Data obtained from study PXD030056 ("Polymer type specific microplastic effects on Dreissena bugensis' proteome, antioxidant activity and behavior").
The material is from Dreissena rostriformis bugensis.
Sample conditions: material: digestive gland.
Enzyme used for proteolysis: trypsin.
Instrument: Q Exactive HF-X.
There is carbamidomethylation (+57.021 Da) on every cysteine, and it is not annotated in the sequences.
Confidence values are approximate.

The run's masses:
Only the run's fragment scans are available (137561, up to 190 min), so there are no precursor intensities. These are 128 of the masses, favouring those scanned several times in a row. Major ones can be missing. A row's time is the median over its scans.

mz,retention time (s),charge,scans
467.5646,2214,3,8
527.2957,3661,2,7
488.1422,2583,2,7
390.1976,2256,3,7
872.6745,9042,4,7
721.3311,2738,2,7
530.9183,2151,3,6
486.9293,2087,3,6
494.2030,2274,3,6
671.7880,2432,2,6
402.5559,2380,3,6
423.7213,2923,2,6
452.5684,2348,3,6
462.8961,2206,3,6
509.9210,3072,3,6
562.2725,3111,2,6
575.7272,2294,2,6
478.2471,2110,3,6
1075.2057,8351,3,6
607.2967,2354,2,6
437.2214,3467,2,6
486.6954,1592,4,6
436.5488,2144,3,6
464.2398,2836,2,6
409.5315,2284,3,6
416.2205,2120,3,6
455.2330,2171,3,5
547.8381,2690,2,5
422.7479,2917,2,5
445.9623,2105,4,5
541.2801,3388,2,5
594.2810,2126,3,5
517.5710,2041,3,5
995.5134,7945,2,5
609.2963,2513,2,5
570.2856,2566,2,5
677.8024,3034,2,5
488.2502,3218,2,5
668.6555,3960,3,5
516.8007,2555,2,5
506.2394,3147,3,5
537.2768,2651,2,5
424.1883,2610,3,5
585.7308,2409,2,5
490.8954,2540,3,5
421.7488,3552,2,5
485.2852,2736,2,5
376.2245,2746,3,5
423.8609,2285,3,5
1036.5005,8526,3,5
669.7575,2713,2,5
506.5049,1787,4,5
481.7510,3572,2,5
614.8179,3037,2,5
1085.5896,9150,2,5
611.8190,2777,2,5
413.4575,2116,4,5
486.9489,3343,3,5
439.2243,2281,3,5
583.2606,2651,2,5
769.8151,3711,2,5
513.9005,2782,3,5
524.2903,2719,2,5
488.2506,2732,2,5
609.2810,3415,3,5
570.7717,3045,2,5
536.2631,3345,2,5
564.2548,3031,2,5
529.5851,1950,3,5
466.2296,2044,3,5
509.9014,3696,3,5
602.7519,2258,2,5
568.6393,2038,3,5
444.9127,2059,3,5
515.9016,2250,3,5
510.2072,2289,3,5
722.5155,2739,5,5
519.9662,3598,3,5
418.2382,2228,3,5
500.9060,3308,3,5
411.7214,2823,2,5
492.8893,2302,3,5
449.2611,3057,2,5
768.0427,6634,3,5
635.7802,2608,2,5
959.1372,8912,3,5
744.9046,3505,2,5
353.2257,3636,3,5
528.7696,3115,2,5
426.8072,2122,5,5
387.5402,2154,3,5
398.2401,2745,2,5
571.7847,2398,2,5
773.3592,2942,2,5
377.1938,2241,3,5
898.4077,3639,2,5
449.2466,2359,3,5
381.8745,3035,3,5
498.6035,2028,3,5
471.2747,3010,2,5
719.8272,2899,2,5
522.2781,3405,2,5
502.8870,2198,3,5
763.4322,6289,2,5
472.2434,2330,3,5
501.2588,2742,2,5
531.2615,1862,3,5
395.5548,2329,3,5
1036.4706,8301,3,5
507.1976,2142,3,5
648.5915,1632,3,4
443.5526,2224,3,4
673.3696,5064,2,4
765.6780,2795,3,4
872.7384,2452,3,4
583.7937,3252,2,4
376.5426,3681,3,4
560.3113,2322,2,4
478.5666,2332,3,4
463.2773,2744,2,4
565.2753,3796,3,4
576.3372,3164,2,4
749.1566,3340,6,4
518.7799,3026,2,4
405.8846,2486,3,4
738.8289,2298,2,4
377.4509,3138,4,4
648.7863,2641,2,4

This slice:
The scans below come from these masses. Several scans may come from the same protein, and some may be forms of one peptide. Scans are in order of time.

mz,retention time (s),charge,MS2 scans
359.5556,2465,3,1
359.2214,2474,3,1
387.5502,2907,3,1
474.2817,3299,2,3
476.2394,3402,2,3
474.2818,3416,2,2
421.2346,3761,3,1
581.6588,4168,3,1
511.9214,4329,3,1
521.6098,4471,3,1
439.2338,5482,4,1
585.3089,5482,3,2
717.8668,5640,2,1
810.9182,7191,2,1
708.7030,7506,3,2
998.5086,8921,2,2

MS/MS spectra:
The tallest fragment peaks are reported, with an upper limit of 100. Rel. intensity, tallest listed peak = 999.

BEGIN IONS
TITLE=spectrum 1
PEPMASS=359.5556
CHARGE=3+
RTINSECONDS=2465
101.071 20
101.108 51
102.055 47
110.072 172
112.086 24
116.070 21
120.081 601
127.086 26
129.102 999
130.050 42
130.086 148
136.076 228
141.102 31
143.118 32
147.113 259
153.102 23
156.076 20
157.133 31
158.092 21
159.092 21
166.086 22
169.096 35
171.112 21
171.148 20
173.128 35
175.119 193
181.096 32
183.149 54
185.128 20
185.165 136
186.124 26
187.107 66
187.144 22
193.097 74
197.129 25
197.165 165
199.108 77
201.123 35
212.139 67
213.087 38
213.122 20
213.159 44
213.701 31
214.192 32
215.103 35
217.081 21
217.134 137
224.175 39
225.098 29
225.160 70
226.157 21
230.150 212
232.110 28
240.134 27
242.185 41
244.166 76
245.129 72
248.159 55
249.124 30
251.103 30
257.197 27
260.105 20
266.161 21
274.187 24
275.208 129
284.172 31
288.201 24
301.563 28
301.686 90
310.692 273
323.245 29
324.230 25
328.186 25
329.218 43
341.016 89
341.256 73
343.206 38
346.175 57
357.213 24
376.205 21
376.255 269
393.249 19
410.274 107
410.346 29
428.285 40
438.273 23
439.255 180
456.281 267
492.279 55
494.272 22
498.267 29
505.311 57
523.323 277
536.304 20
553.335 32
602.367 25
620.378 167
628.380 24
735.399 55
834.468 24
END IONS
Proposed peptide: KIVDPFTKK via the M+1 peak
Estimated confidence: 0.99
Protein: Small ribosomal subunit protein eS1 (DPMN_115966, A0A9D4KNV9, Dreissena polymorpha)
Fragment matches: a1 = 101.11, F immonium = 120.08, y1-H2O = 129.10, y1-NH3 = 130.09, y1 = 147.11, internal IV-CO = 185.17, internal VD-CO = 187.11, internal TK-H2O = 212.14, internal DP = 213.09, internal IV = 213.16, a2 = 214.19, internal VD = 215.10, internal PF-CO = 217.13, b2-H2O = 224.18, b2-NH3 = 225.16, internal TK = 230.15, b2 = 242.19, internal PF = 245.13, internal FT = 249.12, y2-H2O = 257.20, y2 = 275.21, y5-H2O^2 = 301.69, y5^2 = 310.69, b3-H2O = 323.25, b3-NH3 = 324.23, internal IVD = 328.19, b3 = 341.26, internal PFT = 346.18, y3 = 376.26, a4 = 428.29, b4-H2O = 438.27, b4-NH3 = 439.26, b4 = 456.28, y4-H2O = 505.31, y4 = 523.32, b5-NH3 = 536.30, b5 = 553.34, y5-H2O = 602.37, y5 = 620.38, y6 = 735.40, y7 = 834.47

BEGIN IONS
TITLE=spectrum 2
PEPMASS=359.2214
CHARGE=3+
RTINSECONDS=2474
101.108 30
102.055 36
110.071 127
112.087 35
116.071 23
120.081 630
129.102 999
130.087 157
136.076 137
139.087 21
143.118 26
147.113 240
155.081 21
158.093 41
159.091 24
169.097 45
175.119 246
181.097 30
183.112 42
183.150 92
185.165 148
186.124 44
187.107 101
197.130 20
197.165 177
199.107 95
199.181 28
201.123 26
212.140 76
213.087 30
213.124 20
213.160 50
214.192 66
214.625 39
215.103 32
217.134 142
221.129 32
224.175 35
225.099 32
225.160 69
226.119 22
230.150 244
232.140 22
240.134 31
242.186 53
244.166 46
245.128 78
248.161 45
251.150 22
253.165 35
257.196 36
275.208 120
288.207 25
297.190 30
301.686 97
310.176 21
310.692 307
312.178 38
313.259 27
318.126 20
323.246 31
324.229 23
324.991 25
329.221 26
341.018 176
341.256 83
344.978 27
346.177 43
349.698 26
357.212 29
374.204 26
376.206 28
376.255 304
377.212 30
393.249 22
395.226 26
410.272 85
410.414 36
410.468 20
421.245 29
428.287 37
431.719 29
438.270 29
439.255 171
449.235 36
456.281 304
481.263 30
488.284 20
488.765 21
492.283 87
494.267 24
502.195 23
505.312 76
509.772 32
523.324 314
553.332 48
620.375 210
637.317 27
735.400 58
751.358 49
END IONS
Proposed peptide: KIVDPFTKK
Estimated confidence: 0.99
Protein: Small ribosomal subunit protein eS1 (DPMN_115966, A0A9D4KNV9, Dreissena polymorpha)
Fragment matches: a1 = 101.11, F immonium = 120.08, y1-H2O = 129.10, y1-NH3 = 130.09, y1 = 147.11, internal IV-CO = 185.17, internal VD-CO = 187.11, internal TK-H2O = 212.14, internal DP = 213.09, internal IV = 213.16, a2 = 214.19, internal VD = 215.10, internal PF-CO = 217.13, b2-H2O = 224.18, b2-NH3 = 225.16, internal TK = 230.15, b2 = 242.19, internal PF = 245.13, y2-H2O = 257.20, y2 = 275.21, y5-H2O^2 = 301.69, y5^2 = 310.69, a3 = 313.26, b3-H2O = 323.25, b3-NH3 = 324.23, b3 = 341.26, internal PFT = 346.18, y3 = 376.26, a4 = 428.29, b4-H2O = 438.27, b4-NH3 = 439.26, b4 = 456.28, y4-H2O = 505.31, y4 = 523.32, b5 = 553.33, y5 = 620.38, y6 = 735.40

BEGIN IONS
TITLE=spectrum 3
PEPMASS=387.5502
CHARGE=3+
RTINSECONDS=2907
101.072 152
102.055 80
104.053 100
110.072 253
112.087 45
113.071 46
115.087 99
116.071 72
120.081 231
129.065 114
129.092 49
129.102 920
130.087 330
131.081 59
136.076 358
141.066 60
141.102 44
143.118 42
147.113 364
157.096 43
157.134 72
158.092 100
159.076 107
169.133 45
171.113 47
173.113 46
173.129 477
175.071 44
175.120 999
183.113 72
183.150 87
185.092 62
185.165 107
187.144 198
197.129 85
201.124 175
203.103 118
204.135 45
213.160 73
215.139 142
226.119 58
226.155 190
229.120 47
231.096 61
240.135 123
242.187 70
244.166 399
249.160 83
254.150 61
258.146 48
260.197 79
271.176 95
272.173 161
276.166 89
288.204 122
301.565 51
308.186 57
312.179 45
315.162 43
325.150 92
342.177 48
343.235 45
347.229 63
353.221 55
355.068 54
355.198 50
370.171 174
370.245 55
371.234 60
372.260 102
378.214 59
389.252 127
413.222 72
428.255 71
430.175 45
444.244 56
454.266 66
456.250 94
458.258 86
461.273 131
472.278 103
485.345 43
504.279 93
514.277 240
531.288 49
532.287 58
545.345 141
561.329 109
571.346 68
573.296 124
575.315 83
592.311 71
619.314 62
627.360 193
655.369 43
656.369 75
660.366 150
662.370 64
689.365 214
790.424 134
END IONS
Proposed peptide: TEKLPMNSIK
Estimated confidence: 0.99
Protein: Ubiquitin-like domain-containing protein (DPMN_035141, A0A9D4M943, Dreissena polymorpha)
Fragment matches: E immonium = 102.06, M immonium = 104.05, y1-H2O = 129.10, y1-NH3 = 130.09, y1 = 147.11, a2 = 203.10, b2 = 231.10, y2-H2O = 242.19, y2 = 260.20, b5-H2O^2 = 276.17, b6-NH3^2 = 342.18, y3 = 347.23, y4-NH3 = 444.24, b4-H2O = 454.27, y4 = 461.27, b4 = 472.28, y5 = 592.31, y6 = 689.37

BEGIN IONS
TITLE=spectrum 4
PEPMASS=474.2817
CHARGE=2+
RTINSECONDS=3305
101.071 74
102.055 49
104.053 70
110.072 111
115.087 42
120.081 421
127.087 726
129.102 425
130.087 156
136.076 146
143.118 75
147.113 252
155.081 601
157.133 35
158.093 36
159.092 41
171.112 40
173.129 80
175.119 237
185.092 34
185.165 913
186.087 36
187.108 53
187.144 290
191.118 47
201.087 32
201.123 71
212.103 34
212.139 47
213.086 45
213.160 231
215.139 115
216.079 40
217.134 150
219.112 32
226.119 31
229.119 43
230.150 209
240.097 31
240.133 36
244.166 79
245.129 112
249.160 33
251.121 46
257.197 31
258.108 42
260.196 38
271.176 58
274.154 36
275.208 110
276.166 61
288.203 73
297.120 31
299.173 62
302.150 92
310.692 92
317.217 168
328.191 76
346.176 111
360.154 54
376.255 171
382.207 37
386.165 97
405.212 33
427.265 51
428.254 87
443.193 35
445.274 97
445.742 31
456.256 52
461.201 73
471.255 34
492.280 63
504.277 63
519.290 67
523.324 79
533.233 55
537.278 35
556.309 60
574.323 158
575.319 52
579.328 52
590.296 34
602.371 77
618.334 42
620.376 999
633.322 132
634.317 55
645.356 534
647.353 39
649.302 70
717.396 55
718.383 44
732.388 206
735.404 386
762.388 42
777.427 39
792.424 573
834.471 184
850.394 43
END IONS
Against scan 2, this peptide measures about 128.09 Da lighter. Shared peaks include scan 2's y1, y2, y3, y4, y5, y5^2 and y6. Moved by the same mass: scan 2's b3 to 213.16 (b2 here).
Proposed peptide: IVDPFTKK
Estimated confidence: 0.99
Protein: Small ribosomal subunit protein eS1 (DPMN_115966, A0A9D4KNV9, Dreissena polymorpha)
Fragment matches: F immonium = 120.08, y1-H2O = 129.10, y1-NH3 = 130.09, y1 = 147.11, a2 = 185.17, b2 = 213.16, y2-H2O = 257.20, y2 = 275.21, y5^2 = 310.69, internal PFT = 346.18, internal DPF = 360.15, y3 = 376.26, internal DPFT = 461.20, y4 = 523.32, y5-H2O = 602.37, y5 = 620.38, y6-H2O = 717.40, y6-NH3 = 718.38, y6 = 735.40, y7 = 834.47

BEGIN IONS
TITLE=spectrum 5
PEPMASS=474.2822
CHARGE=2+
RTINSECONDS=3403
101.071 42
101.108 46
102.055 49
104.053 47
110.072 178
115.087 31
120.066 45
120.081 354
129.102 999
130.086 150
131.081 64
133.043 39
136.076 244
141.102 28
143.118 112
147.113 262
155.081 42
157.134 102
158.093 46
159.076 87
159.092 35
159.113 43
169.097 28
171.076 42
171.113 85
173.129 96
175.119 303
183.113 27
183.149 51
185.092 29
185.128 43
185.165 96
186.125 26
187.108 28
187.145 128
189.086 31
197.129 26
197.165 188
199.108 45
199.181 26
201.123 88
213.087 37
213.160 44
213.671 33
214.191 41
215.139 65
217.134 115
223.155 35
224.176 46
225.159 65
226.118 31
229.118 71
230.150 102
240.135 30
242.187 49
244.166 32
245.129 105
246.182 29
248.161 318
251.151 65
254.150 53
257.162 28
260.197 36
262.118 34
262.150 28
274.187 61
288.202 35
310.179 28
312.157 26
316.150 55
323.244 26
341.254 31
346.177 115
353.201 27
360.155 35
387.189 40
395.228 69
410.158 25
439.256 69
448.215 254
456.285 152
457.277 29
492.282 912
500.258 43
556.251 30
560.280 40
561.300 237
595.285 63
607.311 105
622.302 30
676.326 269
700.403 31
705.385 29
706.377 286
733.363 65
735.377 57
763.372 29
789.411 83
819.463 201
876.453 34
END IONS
Compared with scan 2, the neutral mass is about 128.09 Da lighter. Recurring here: that scan's b2, b3, b4 and y1. Shifted by that mass: scan 2's y3 to 248.16 (y2 here), y4 to 395.23 (y3 here), y5 to 492.28 (y4 here), y6 to 607.31 (y5 here).
Proposed peptide: KIVDPFTK
Estimated confidence: 0.99
Protein: Small ribosomal subunit protein eS1 (DPMN_115966, A0A9D4KNV9, Dreissena polymorpha)
Fragment matches: a1 = 101.11, F immonium = 120.08, y1-H2O = 129.10, y1-NH3 = 130.09, y1 = 147.11, a2 = 214.19, b2-H2O = 224.18, b2-NH3 = 225.16, y2-H2O = 230.15, b2 = 242.19, y2 = 248.16, internal VDP = 312.16, b3-H2O = 323.24, b3 = 341.25, internal PFT = 346.18, internal DPF = 360.16, y3 = 395.23, b4-NH3 = 439.26, b4 = 456.29, y4 = 492.28, y5 = 607.31, b6 = 700.40, y6 = 706.38, y7 = 819.46

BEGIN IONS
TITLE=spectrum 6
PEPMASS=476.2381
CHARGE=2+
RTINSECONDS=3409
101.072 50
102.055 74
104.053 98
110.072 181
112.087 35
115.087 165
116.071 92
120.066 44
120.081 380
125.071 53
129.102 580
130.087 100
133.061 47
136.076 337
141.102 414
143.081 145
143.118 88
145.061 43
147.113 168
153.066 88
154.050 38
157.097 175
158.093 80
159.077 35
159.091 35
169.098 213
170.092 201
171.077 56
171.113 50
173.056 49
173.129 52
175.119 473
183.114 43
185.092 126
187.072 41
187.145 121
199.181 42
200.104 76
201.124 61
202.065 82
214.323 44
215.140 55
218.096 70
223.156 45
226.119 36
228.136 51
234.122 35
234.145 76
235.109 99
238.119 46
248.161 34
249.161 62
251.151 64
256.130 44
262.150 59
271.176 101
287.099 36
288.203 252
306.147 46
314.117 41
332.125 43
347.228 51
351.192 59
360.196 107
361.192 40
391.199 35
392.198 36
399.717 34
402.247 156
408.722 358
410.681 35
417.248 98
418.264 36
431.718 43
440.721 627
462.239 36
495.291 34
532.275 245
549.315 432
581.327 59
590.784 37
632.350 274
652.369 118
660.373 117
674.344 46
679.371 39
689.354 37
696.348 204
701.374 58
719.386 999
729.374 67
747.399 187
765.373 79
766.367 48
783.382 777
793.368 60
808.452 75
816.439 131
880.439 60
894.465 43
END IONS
Proposed peptide: APSM(+15.99)FNIR
Estimated confidence: 0.99
Protein: Small ribosomal subunit protein eS1 (DPMN_115966, A0A9D4KNV9, Dreissena polymorpha)
Fragment matches: M immonium = 104.05, R-NH3 immonium = 112.09, F immonium = 120.08, a2 = 141.10, y1-NH3 = 158.09, b2 = 169.10, y1 = 175.12, a3 = 228.14, b3-H2O = 238.12, b3 = 256.13, y2-NH3 = 271.18, y2 = 288.20, y6-CH4SO^2 = 360.20, y6^2 = 392.20, y3 = 402.25, y7-CH4SO^2 = 408.72, y7-H2O^2 = 431.72, y7^2 = 440.72, y4 = 549.32, y5-CH4SO = 632.35, y5 = 696.35, y6-CH4SO = 719.39, y6-H2O = 765.37, y6 = 783.38, y7-CH4SO = 816.44, y7 = 880.44

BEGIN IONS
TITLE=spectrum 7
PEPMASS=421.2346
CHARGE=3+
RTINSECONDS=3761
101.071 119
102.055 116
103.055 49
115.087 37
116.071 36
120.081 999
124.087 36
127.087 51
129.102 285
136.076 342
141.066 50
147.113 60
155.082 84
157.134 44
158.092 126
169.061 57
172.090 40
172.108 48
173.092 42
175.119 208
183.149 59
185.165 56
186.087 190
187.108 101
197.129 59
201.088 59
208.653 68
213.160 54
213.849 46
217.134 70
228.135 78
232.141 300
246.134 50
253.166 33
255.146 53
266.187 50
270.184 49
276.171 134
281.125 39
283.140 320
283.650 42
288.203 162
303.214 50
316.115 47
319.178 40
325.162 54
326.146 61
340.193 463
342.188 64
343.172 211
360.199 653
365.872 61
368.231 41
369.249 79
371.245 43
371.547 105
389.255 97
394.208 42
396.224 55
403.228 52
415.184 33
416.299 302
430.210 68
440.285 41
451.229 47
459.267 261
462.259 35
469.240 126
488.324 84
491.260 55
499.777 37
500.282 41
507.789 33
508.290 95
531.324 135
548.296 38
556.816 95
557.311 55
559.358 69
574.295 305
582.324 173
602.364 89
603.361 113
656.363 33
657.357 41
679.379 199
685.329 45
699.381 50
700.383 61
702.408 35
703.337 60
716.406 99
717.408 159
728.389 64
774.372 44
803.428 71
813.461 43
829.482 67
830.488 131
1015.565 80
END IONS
Proposed peptide: FKLVAEDVQGR
Estimated confidence: 0.99
Protein: Small ribosomal subunit protein eS1 (DPMN_115966, A0A9D4KNV9, Dreissena polymorpha)
Fragment matches: Q immonium = 101.07, E immonium = 102.06, F immonium = 120.08, y1-NH3 = 158.09, y3-NH3^2 = 172.09, y1 = 175.12, y2 = 232.14, b2 = 276.17, internal AED = 316.12, y3-H2O = 342.19, y3-NH3 = 343.17, y3 = 360.20, b3-H2O = 371.25, b3 = 389.26, internal VAED = 415.18, y4 = 459.27, b4 = 488.32, b5 = 559.36, y5 = 574.30, y6-H2O = 685.33, y6 = 703.34, y7 = 774.37, b7 = 803.43
Probable co-eluting peptide: FPGQLNADLRK/3 at m/z 420.23, with y1 = 147.11, y2 = 303.21, y3 = 416.30, b4 = 430.21, y4 = 531.32, y5 = 602.36, y6 = 716.41

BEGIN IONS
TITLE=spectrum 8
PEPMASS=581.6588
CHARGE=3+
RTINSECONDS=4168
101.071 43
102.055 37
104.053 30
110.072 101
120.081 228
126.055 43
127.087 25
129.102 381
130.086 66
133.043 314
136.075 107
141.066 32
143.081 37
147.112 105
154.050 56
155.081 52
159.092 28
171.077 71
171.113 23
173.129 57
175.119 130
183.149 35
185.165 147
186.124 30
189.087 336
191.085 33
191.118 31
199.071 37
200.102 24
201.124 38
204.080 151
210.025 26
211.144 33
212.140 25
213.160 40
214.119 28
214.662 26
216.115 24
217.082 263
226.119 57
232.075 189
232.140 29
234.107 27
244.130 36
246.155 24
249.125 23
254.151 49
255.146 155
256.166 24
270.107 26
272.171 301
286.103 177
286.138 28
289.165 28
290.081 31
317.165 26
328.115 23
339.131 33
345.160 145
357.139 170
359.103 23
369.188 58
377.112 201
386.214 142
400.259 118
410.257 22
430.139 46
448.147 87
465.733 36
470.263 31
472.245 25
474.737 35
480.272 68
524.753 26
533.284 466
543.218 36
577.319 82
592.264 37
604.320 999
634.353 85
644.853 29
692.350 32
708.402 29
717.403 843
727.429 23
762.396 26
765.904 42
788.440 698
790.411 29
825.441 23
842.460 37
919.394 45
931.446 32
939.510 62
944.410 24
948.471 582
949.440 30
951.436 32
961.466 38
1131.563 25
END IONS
Proposed peptide: unidentified

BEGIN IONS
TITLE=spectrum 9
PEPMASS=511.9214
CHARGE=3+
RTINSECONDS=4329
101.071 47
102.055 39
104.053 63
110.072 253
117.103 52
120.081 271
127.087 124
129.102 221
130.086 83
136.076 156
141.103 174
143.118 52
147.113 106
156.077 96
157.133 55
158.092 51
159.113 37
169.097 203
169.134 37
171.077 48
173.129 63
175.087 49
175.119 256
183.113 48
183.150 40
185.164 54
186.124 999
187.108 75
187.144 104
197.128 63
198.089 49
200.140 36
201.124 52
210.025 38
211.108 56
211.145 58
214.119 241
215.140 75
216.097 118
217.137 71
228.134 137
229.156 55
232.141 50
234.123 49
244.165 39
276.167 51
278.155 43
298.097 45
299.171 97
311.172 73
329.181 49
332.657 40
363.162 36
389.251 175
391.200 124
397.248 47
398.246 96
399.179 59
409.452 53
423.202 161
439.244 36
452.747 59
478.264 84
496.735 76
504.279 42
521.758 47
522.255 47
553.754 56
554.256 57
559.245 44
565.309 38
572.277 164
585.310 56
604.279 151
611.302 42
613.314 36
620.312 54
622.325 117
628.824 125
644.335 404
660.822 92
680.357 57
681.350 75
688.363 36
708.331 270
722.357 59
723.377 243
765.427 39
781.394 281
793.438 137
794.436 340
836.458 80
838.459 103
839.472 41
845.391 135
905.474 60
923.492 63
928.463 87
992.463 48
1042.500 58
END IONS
Proposed peptide: NVLTNFHGM(+15.99)DLTR
Estimated confidence: 0.99
Protein: Small ribosomal subunit protein eS1 (DPMN_115966, A0A9D4KNV9, Dreissena polymorpha)
Fragment matches: M immonium = 104.05, H immonium = 110.07, F immonium = 120.08, y1-NH3 = 158.09, y1 = 175.12, a2 = 186.12, b2 = 214.12, y2 = 276.17, internal LTN-H2O = 311.17, internal LTN = 329.18, y3 = 389.25, y7-CH4SO^2 = 391.20, internal NFH = 399.18, y7^2 = 423.20, y8^2 = 496.74, y4 = 504.28, y9-CH4SO^2 = 521.76, y9-CH4SO^2+i = 522.26, y9^2 = 553.75, y9^2+i = 554.26, y10-CH4SO^2 = 572.28, y10^2 = 604.28, y11-CH4SO^2 = 628.82, y6-CH4SO = 644.34, y11^2 = 660.82, y6 = 708.33, y7-CH4SO = 781.39, y7 = 845.39, y8-CH4SO = 928.46, y8 = 992.46

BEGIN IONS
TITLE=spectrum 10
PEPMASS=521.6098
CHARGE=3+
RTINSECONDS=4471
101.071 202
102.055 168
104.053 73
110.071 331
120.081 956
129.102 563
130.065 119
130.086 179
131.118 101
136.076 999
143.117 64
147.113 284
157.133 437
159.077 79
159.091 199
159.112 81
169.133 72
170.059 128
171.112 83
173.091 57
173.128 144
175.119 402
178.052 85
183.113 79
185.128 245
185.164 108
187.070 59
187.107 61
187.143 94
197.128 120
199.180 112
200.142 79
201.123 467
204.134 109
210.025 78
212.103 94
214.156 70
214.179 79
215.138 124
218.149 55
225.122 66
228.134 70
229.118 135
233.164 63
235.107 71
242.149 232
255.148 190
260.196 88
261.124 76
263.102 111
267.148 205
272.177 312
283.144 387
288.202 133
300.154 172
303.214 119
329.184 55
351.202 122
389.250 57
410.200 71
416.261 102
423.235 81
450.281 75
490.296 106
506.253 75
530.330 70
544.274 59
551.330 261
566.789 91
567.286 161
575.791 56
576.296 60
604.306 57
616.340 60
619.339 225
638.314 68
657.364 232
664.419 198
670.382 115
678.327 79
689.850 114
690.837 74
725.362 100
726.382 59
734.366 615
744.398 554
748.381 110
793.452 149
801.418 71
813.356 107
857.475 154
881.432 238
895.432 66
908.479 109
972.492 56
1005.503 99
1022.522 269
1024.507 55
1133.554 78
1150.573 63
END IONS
Proposed peptide: LADLQNDEITFRK
Estimated confidence: 0.99
Protein: Small ribosomal subunit protein eS1 (DPMN_115966, A0A9D4KNV9, Dreissena polymorpha)
Fragment matches: Q immonium = 101.07, E immonium = 102.06, F immonium = 120.08, y1-H2O = 129.10, y1-NH3 = 130.09, y1 = 147.11, a2 = 157.13, b2 = 185.13, b3 = 300.15, y2 = 303.21, y3 = 450.28, y4 = 551.33, y9-H2O^2 = 566.79, y9-NH3^2 = 567.29, y9^2 = 575.79, y9^2+i = 576.30, b6-NH3 = 638.31, y5 = 664.42, y11^2 = 689.85, y12^2 = 725.36, y6 = 793.45, y7 = 908.48, y8-NH3 = 1005.50, y8 = 1022.52, y9-NH3 = 1133.55, y9 = 1150.57

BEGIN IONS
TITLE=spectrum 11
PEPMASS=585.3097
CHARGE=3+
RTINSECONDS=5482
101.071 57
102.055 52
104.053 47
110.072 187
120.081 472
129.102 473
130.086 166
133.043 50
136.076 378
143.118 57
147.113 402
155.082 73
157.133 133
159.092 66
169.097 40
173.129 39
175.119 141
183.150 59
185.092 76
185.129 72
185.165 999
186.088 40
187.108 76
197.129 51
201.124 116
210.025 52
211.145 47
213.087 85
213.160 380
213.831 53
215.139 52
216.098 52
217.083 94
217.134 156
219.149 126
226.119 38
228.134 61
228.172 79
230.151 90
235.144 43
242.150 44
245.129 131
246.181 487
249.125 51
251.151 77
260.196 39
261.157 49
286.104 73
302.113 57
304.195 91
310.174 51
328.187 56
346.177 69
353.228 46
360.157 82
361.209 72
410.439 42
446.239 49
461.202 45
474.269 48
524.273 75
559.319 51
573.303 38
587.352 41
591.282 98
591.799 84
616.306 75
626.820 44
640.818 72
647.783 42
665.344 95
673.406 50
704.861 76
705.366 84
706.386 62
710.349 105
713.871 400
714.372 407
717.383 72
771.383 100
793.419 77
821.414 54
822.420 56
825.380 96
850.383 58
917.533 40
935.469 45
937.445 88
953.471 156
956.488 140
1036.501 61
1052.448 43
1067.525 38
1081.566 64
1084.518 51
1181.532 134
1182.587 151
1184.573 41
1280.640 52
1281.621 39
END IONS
Compared with scan 4, this peptide measures about 806.36 Da heavier. The peaks in common include that scan's b2 and y1. Shifted by that mass, divided by the ion's charge: that scan's y2 to 1081.57 (y8 here), y5^2 to 713.87 (y11^2 here).
Proposed peptide: IVDPFTKKDWYDVK
Estimated confidence: 0.99
Protein: Small ribosomal subunit protein eS1 (DPMN_115966, A0A9D4KNV9, Dreissena polymorpha)
Fragment matches: F immonium = 120.08, y1-H2O = 129.10, y1-NH3 = 130.09, Y immonium = 136.08, y1 = 147.11, W immonium = 159.09, internal DP-CO = 185.09, a2 = 185.17, internal DP = 213.09, b2 = 213.16, internal PF-CO = 217.13, y2-H2O = 228.17, internal TK = 230.15, internal PF = 245.13, y2 = 246.18, internal FT = 249.13, internal DW = 302.11, b3-H2O = 310.17, b3 = 328.19, internal PFT = 346.18, internal DPF = 360.16, y3 = 361.21, internal DPFT = 461.20, internal PFTK = 474.27, y4 = 524.27, y10^2 = 665.34, y11-H2O^2 = 704.86, y11-H2O^2+i = 705.37, y5 = 710.35, y11^2 = 713.87, y11^2+i = 714.37, y12^2 = 771.38, y6 = 825.38, y7-H2O = 935.47, y7 = 953.47, y8 = 1081.57

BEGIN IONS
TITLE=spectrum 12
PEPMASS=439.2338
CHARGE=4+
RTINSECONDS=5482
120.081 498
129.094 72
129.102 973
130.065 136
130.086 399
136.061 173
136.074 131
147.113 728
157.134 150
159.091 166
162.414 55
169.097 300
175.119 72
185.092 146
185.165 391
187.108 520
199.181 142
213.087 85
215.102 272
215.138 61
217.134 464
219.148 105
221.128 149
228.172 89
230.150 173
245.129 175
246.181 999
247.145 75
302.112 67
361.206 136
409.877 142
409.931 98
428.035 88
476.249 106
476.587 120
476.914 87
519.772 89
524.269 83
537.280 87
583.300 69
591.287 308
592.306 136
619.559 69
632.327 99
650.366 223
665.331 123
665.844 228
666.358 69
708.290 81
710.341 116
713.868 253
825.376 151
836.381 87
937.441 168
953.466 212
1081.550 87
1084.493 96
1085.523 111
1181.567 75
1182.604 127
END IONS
The same neutral mass as scan 11, at another charge and at about the same time. The peaks in common include that scan's y2, y3, y4, y5, y6, y7, y8 and y11^2.
Proposed peptide: IVDPFTKKDWYDVK
Estimated confidence: 0.99
Protein: Small ribosomal subunit protein eS1 (DPMN_115966, A0A9D4KNV9, Dreissena polymorpha)
Fragment matches: F immonium = 120.08, y1-H2O = 129.10, y1-NH3 = 130.09, Y immonium = 136.07, y1 = 147.11, W immonium = 159.09, a2 = 185.17, y2 = 246.18, y3 = 361.21, y11^3 = 476.25, y11^3+i = 476.59, y4 = 524.27, y9-NH3^2 = 583.30, y5 = 710.34, y11^2 = 713.87, y6 = 825.38, y7 = 953.47, y8 = 1081.55, y9 = 1182.60

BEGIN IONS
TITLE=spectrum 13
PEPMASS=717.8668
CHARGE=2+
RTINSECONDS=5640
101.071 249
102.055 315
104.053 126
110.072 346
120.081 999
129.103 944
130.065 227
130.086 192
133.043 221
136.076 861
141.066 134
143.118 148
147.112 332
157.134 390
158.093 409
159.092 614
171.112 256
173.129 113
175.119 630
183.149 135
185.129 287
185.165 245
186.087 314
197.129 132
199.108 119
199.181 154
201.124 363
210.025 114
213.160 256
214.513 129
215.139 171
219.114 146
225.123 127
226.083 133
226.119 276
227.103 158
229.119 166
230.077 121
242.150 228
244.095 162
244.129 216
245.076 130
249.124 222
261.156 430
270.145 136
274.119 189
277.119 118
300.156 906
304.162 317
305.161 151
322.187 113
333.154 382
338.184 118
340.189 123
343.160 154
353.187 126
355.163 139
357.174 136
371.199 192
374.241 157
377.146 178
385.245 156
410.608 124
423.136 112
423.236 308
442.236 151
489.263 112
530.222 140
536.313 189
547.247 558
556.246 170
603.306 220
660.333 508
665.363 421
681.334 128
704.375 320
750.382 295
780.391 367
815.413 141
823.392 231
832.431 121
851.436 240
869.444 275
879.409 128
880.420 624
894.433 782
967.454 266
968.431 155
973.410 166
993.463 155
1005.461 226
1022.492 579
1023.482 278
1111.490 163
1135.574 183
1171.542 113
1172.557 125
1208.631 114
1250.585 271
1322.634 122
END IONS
Relative to scan 10, this peptide measures about 128.09 Da lighter. Shared peaks include that scan's b2 and b3. Moved by the same mass: scan 10's y2 to 175.12 (y1 here), y3 to 322.19 (y2 here), y4 to 423.24 (y3 here), y6 to 665.36 (y5 here), y7 to 780.39 (y6 here).
Proposed peptide: LADLQNDEITFR
Estimated confidence: 0.99
Protein: Small ribosomal subunit protein eS1 (DPMN_115966, A0A9D4KNV9, Dreissena polymorpha)
Fragment matches: Q immonium = 101.07, E immonium = 102.06, F immonium = 120.08, a2 = 157.13, y1-NH3 = 158.09, y1 = 175.12, b2 = 185.13, b3 = 300.16, y2-NH3 = 305.16, y2 = 322.19, y3 = 423.24, y5 = 665.36, y6 = 780.39, y7 = 894.43, y8-NH3 = 1005.46, y8 = 1022.49, y9 = 1135.57

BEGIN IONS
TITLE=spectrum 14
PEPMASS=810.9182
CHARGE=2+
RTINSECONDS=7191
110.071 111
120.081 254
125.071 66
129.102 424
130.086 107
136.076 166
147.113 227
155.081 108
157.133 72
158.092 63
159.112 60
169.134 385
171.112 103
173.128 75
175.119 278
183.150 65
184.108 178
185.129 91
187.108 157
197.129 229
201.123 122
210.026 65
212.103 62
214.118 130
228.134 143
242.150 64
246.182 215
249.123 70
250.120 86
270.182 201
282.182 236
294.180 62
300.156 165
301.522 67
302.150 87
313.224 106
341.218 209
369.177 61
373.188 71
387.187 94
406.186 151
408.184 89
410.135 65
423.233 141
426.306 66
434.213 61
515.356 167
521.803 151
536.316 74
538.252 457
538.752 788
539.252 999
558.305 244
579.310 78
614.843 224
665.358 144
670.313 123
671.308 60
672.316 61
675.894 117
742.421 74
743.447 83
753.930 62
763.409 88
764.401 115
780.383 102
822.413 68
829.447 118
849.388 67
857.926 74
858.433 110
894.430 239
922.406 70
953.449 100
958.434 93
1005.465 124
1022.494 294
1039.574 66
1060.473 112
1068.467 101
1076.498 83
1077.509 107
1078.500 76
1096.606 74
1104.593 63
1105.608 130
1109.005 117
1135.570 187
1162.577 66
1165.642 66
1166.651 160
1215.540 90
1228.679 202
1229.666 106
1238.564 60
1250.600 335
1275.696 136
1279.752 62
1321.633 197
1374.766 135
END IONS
Against scan 13, the neutral mass is about 186.10 Da heavier. Shared peaks include that scan's y1, y3, y5, y6, y7, y8 and y9.
Proposed peptide: VSLADLQNDEITFR
Estimated confidence: 0.99
Protein: Small ribosomal subunit protein eS1 (DPMN_115966, A0A9D4KNV9, Dreissena polymorpha)
Fragment matches: F immonium = 120.08, y1-NH3 = 158.09, a2 = 159.11, y1 = 175.12, b2 = 187.11, b3-H2O = 282.18, internal LAD = 300.16, internal SLAD = 387.19, y3 = 423.23, y4 = 536.32, y5 = 665.36, y6 = 780.38, y7 = 894.43, y8-NH3 = 1005.47, y8 = 1022.49, b10-NH3 = 1068.47, y9 = 1135.57, y10 = 1250.60, y11 = 1321.63

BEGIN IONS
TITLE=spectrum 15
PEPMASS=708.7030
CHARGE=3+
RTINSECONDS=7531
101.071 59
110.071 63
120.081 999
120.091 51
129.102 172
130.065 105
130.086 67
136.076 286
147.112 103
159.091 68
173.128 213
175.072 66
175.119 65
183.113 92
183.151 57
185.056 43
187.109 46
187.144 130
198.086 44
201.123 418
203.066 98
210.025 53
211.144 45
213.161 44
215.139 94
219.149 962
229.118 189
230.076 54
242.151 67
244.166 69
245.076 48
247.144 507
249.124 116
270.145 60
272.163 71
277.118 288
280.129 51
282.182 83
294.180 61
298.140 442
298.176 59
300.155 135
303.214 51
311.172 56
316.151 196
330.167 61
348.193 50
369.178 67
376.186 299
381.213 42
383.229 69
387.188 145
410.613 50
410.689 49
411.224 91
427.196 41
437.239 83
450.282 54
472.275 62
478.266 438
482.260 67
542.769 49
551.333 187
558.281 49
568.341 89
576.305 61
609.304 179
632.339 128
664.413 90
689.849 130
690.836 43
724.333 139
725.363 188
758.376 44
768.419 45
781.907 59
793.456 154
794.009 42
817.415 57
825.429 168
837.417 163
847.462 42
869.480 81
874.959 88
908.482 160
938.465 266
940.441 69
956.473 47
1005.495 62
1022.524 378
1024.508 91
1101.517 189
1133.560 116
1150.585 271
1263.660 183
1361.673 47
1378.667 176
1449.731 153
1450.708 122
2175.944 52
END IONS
Against scan 10, the neutral mass is about 561.28 Da heavier. Shared peaks include scan 10's y4, y5, y6, y7, y8, y9, y11^2 and y12^2.
Proposed peptide: VFEVSLADLQNDEITFRK
Estimated confidence: 0.99
Protein: Small ribosomal subunit protein eS1 (DPMN_115966, A0A9D4KNV9, Dreissena polymorpha)
Fragment matches: Q immonium = 101.07, F immonium = 120.08, y1-H2O = 129.10, y1-NH3 = 130.09, y1 = 147.11, internal SL-CO = 173.13, internal SL-H2O = 183.11, internal VS = 187.11, internal IT-CO = 187.14, internal SL = 201.12, internal IT = 215.14, a2 = 219.15, internal EV = 229.12, internal ND = 230.08, internal LQ = 242.15, internal DE = 245.08, b2 = 247.14, internal TF = 249.12, internal FE = 277.12, internal EVS-H2O = 298.14, internal LAD = 300.16, y2 = 303.21, internal EVS = 316.15, a3 = 348.19, b3 = 376.19, internal SLAD = 387.19, y3 = 450.28, y4 = 551.33, y10^2 = 632.34, y5 = 664.41, y11^2 = 689.85, y12^2 = 725.36, y13^2 = 781.91, y6 = 793.46, y14^2 = 825.43, y15^2 = 874.96, y7 = 908.48, y8-NH3 = 1005.50, y8 = 1022.52, y9-NH3 = 1133.56, y9 = 1150.59, y10 = 1263.66, y11-NH3 = 1361.67, y12 = 1449.73

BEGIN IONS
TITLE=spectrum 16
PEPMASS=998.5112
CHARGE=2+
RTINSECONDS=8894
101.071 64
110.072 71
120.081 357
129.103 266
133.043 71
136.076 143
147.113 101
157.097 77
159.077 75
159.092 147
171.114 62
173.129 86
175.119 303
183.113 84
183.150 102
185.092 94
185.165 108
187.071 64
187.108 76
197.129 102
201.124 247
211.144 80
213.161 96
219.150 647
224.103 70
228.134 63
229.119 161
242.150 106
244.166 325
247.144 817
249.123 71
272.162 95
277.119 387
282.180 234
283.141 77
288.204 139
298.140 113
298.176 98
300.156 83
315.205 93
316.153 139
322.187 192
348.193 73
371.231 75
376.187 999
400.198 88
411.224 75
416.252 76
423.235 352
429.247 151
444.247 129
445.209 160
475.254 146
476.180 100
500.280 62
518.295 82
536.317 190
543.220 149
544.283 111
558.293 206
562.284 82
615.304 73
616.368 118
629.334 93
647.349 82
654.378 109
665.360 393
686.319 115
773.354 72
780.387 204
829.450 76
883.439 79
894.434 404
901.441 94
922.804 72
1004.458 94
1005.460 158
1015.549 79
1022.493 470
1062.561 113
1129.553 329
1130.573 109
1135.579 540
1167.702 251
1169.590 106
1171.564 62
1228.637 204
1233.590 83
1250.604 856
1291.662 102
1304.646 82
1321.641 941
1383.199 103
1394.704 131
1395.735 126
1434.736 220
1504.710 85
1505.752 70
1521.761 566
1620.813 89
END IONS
Against scan 15, this peptide measures about 128.08 Da lighter. Recurring here: scan 15's b2 and b3. Moved by the same mass: scan 15's y6 to 665.36 (y5 here), y7 to 780.39 (y6 here), y8 to 894.43 (y7 here), y9 to 1022.49 (y8 here), y10 to 1135.58 (y9 here).
Proposed peptide: VFEVSLADLQNDEITFR
Estimated confidence: 0.90
Protein: Small ribosomal subunit protein eS1 (DPMN_115966, A0A9D4KNV9, Dreissena polymorpha)
Fragment matches: Q immonium = 101.07, F immonium = 120.08, internal AD-CO = 159.08, internal SL-CO = 173.13, y1 = 175.12, internal SL-H2O = 183.11, internal AD = 187.07, internal VS = 187.11, internal SL = 201.12, a2 = 219.15, internal EV = 229.12, internal LQ = 242.15, b2 = 247.14, internal TF = 249.12, internal SLA = 272.16, internal FE = 277.12, internal EVS-H2O = 298.14, internal LAD = 300.16, internal EVS = 316.15, y2 = 322.19, a3 = 348.19, internal VSLA = 371.23, b3 = 376.19, y3 = 423.24, b4 = 475.25, y4 = 536.32, b5-H2O = 544.28, b5 = 562.28, y5-H2O = 647.35, y5 = 665.36, y6 = 780.39, y7 = 894.43, y8-NH3 = 1005.46, y8 = 1022.49, y9 = 1135.58, y10-NH3 = 1233.59, y10 = 1250.60, y11 = 1321.64, y12 = 1434.74, y13-NH3 = 1504.71, y13 = 1521.76, y14 = 1620.81

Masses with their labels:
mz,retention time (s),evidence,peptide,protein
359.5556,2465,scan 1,KIVDPFTKK via the M+1 peak,Small ribosomal subunit protein eS1 (A0A9D4KNV9)
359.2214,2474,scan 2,KIVDPFTKK,Small ribosomal subunit protein eS1 (A0A9D4KNV9)
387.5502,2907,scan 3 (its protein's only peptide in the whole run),TEKLPMNSIK,Ubiquitin-like domain-containing protein (A0A9D4M943) (rests on one peptide)
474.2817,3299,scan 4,IVDPFTKK,Small ribosomal subunit protein eS1 (A0A9D4KNV9)
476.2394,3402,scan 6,APSM(+15.99)FNIR,Small ribosomal subunit protein eS1 (A0A9D4KNV9)
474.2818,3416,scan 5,KIVDPFTK,Small ribosomal subunit protein eS1 (A0A9D4KNV9)
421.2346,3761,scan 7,FKLVAEDVQGR,Small ribosomal subunit protein eS1 (A0A9D4KNV9)
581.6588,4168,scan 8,unknown,-
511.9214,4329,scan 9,NVLTNFHGM(+15.99)DLTR,Small ribosomal subunit protein eS1 (A0A9D4KNV9)
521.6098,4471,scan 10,LADLQNDEITFRK,Small ribosomal subunit protein eS1 (A0A9D4KNV9)
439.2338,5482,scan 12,IVDPFTKKDWYDVK,Small ribosomal subunit protein eS1 (A0A9D4KNV9)
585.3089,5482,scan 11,IVDPFTKKDWYDVK,Small ribosomal subunit protein eS1 (A0A9D4KNV9)
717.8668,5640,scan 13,LADLQNDEITFR,Small ribosomal subunit protein eS1 (A0A9D4KNV9)
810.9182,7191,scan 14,VSLADLQNDEITFR,Small ribosomal subunit protein eS1 (A0A9D4KNV9)
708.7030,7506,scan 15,VFEVSLADLQNDEITFRK,Small ribosomal subunit protein eS1 (A0A9D4KNV9)
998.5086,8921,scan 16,VFEVSLADLQNDEITFR,Small ribosomal subunit protein eS1 (A0A9D4KNV9)

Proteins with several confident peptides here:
- Scans 1, 2, 4, 5, 6, 7, 9, 10, 11, 12, 13, 14, 15 and 16: 12 peptides of Small ribosomal subunit protein eS1 (DPMN_115966, A0A9D4KNV9, Dreissena polymorpha). These scans cover residues 20-42 and 66-107 of its 262 residues.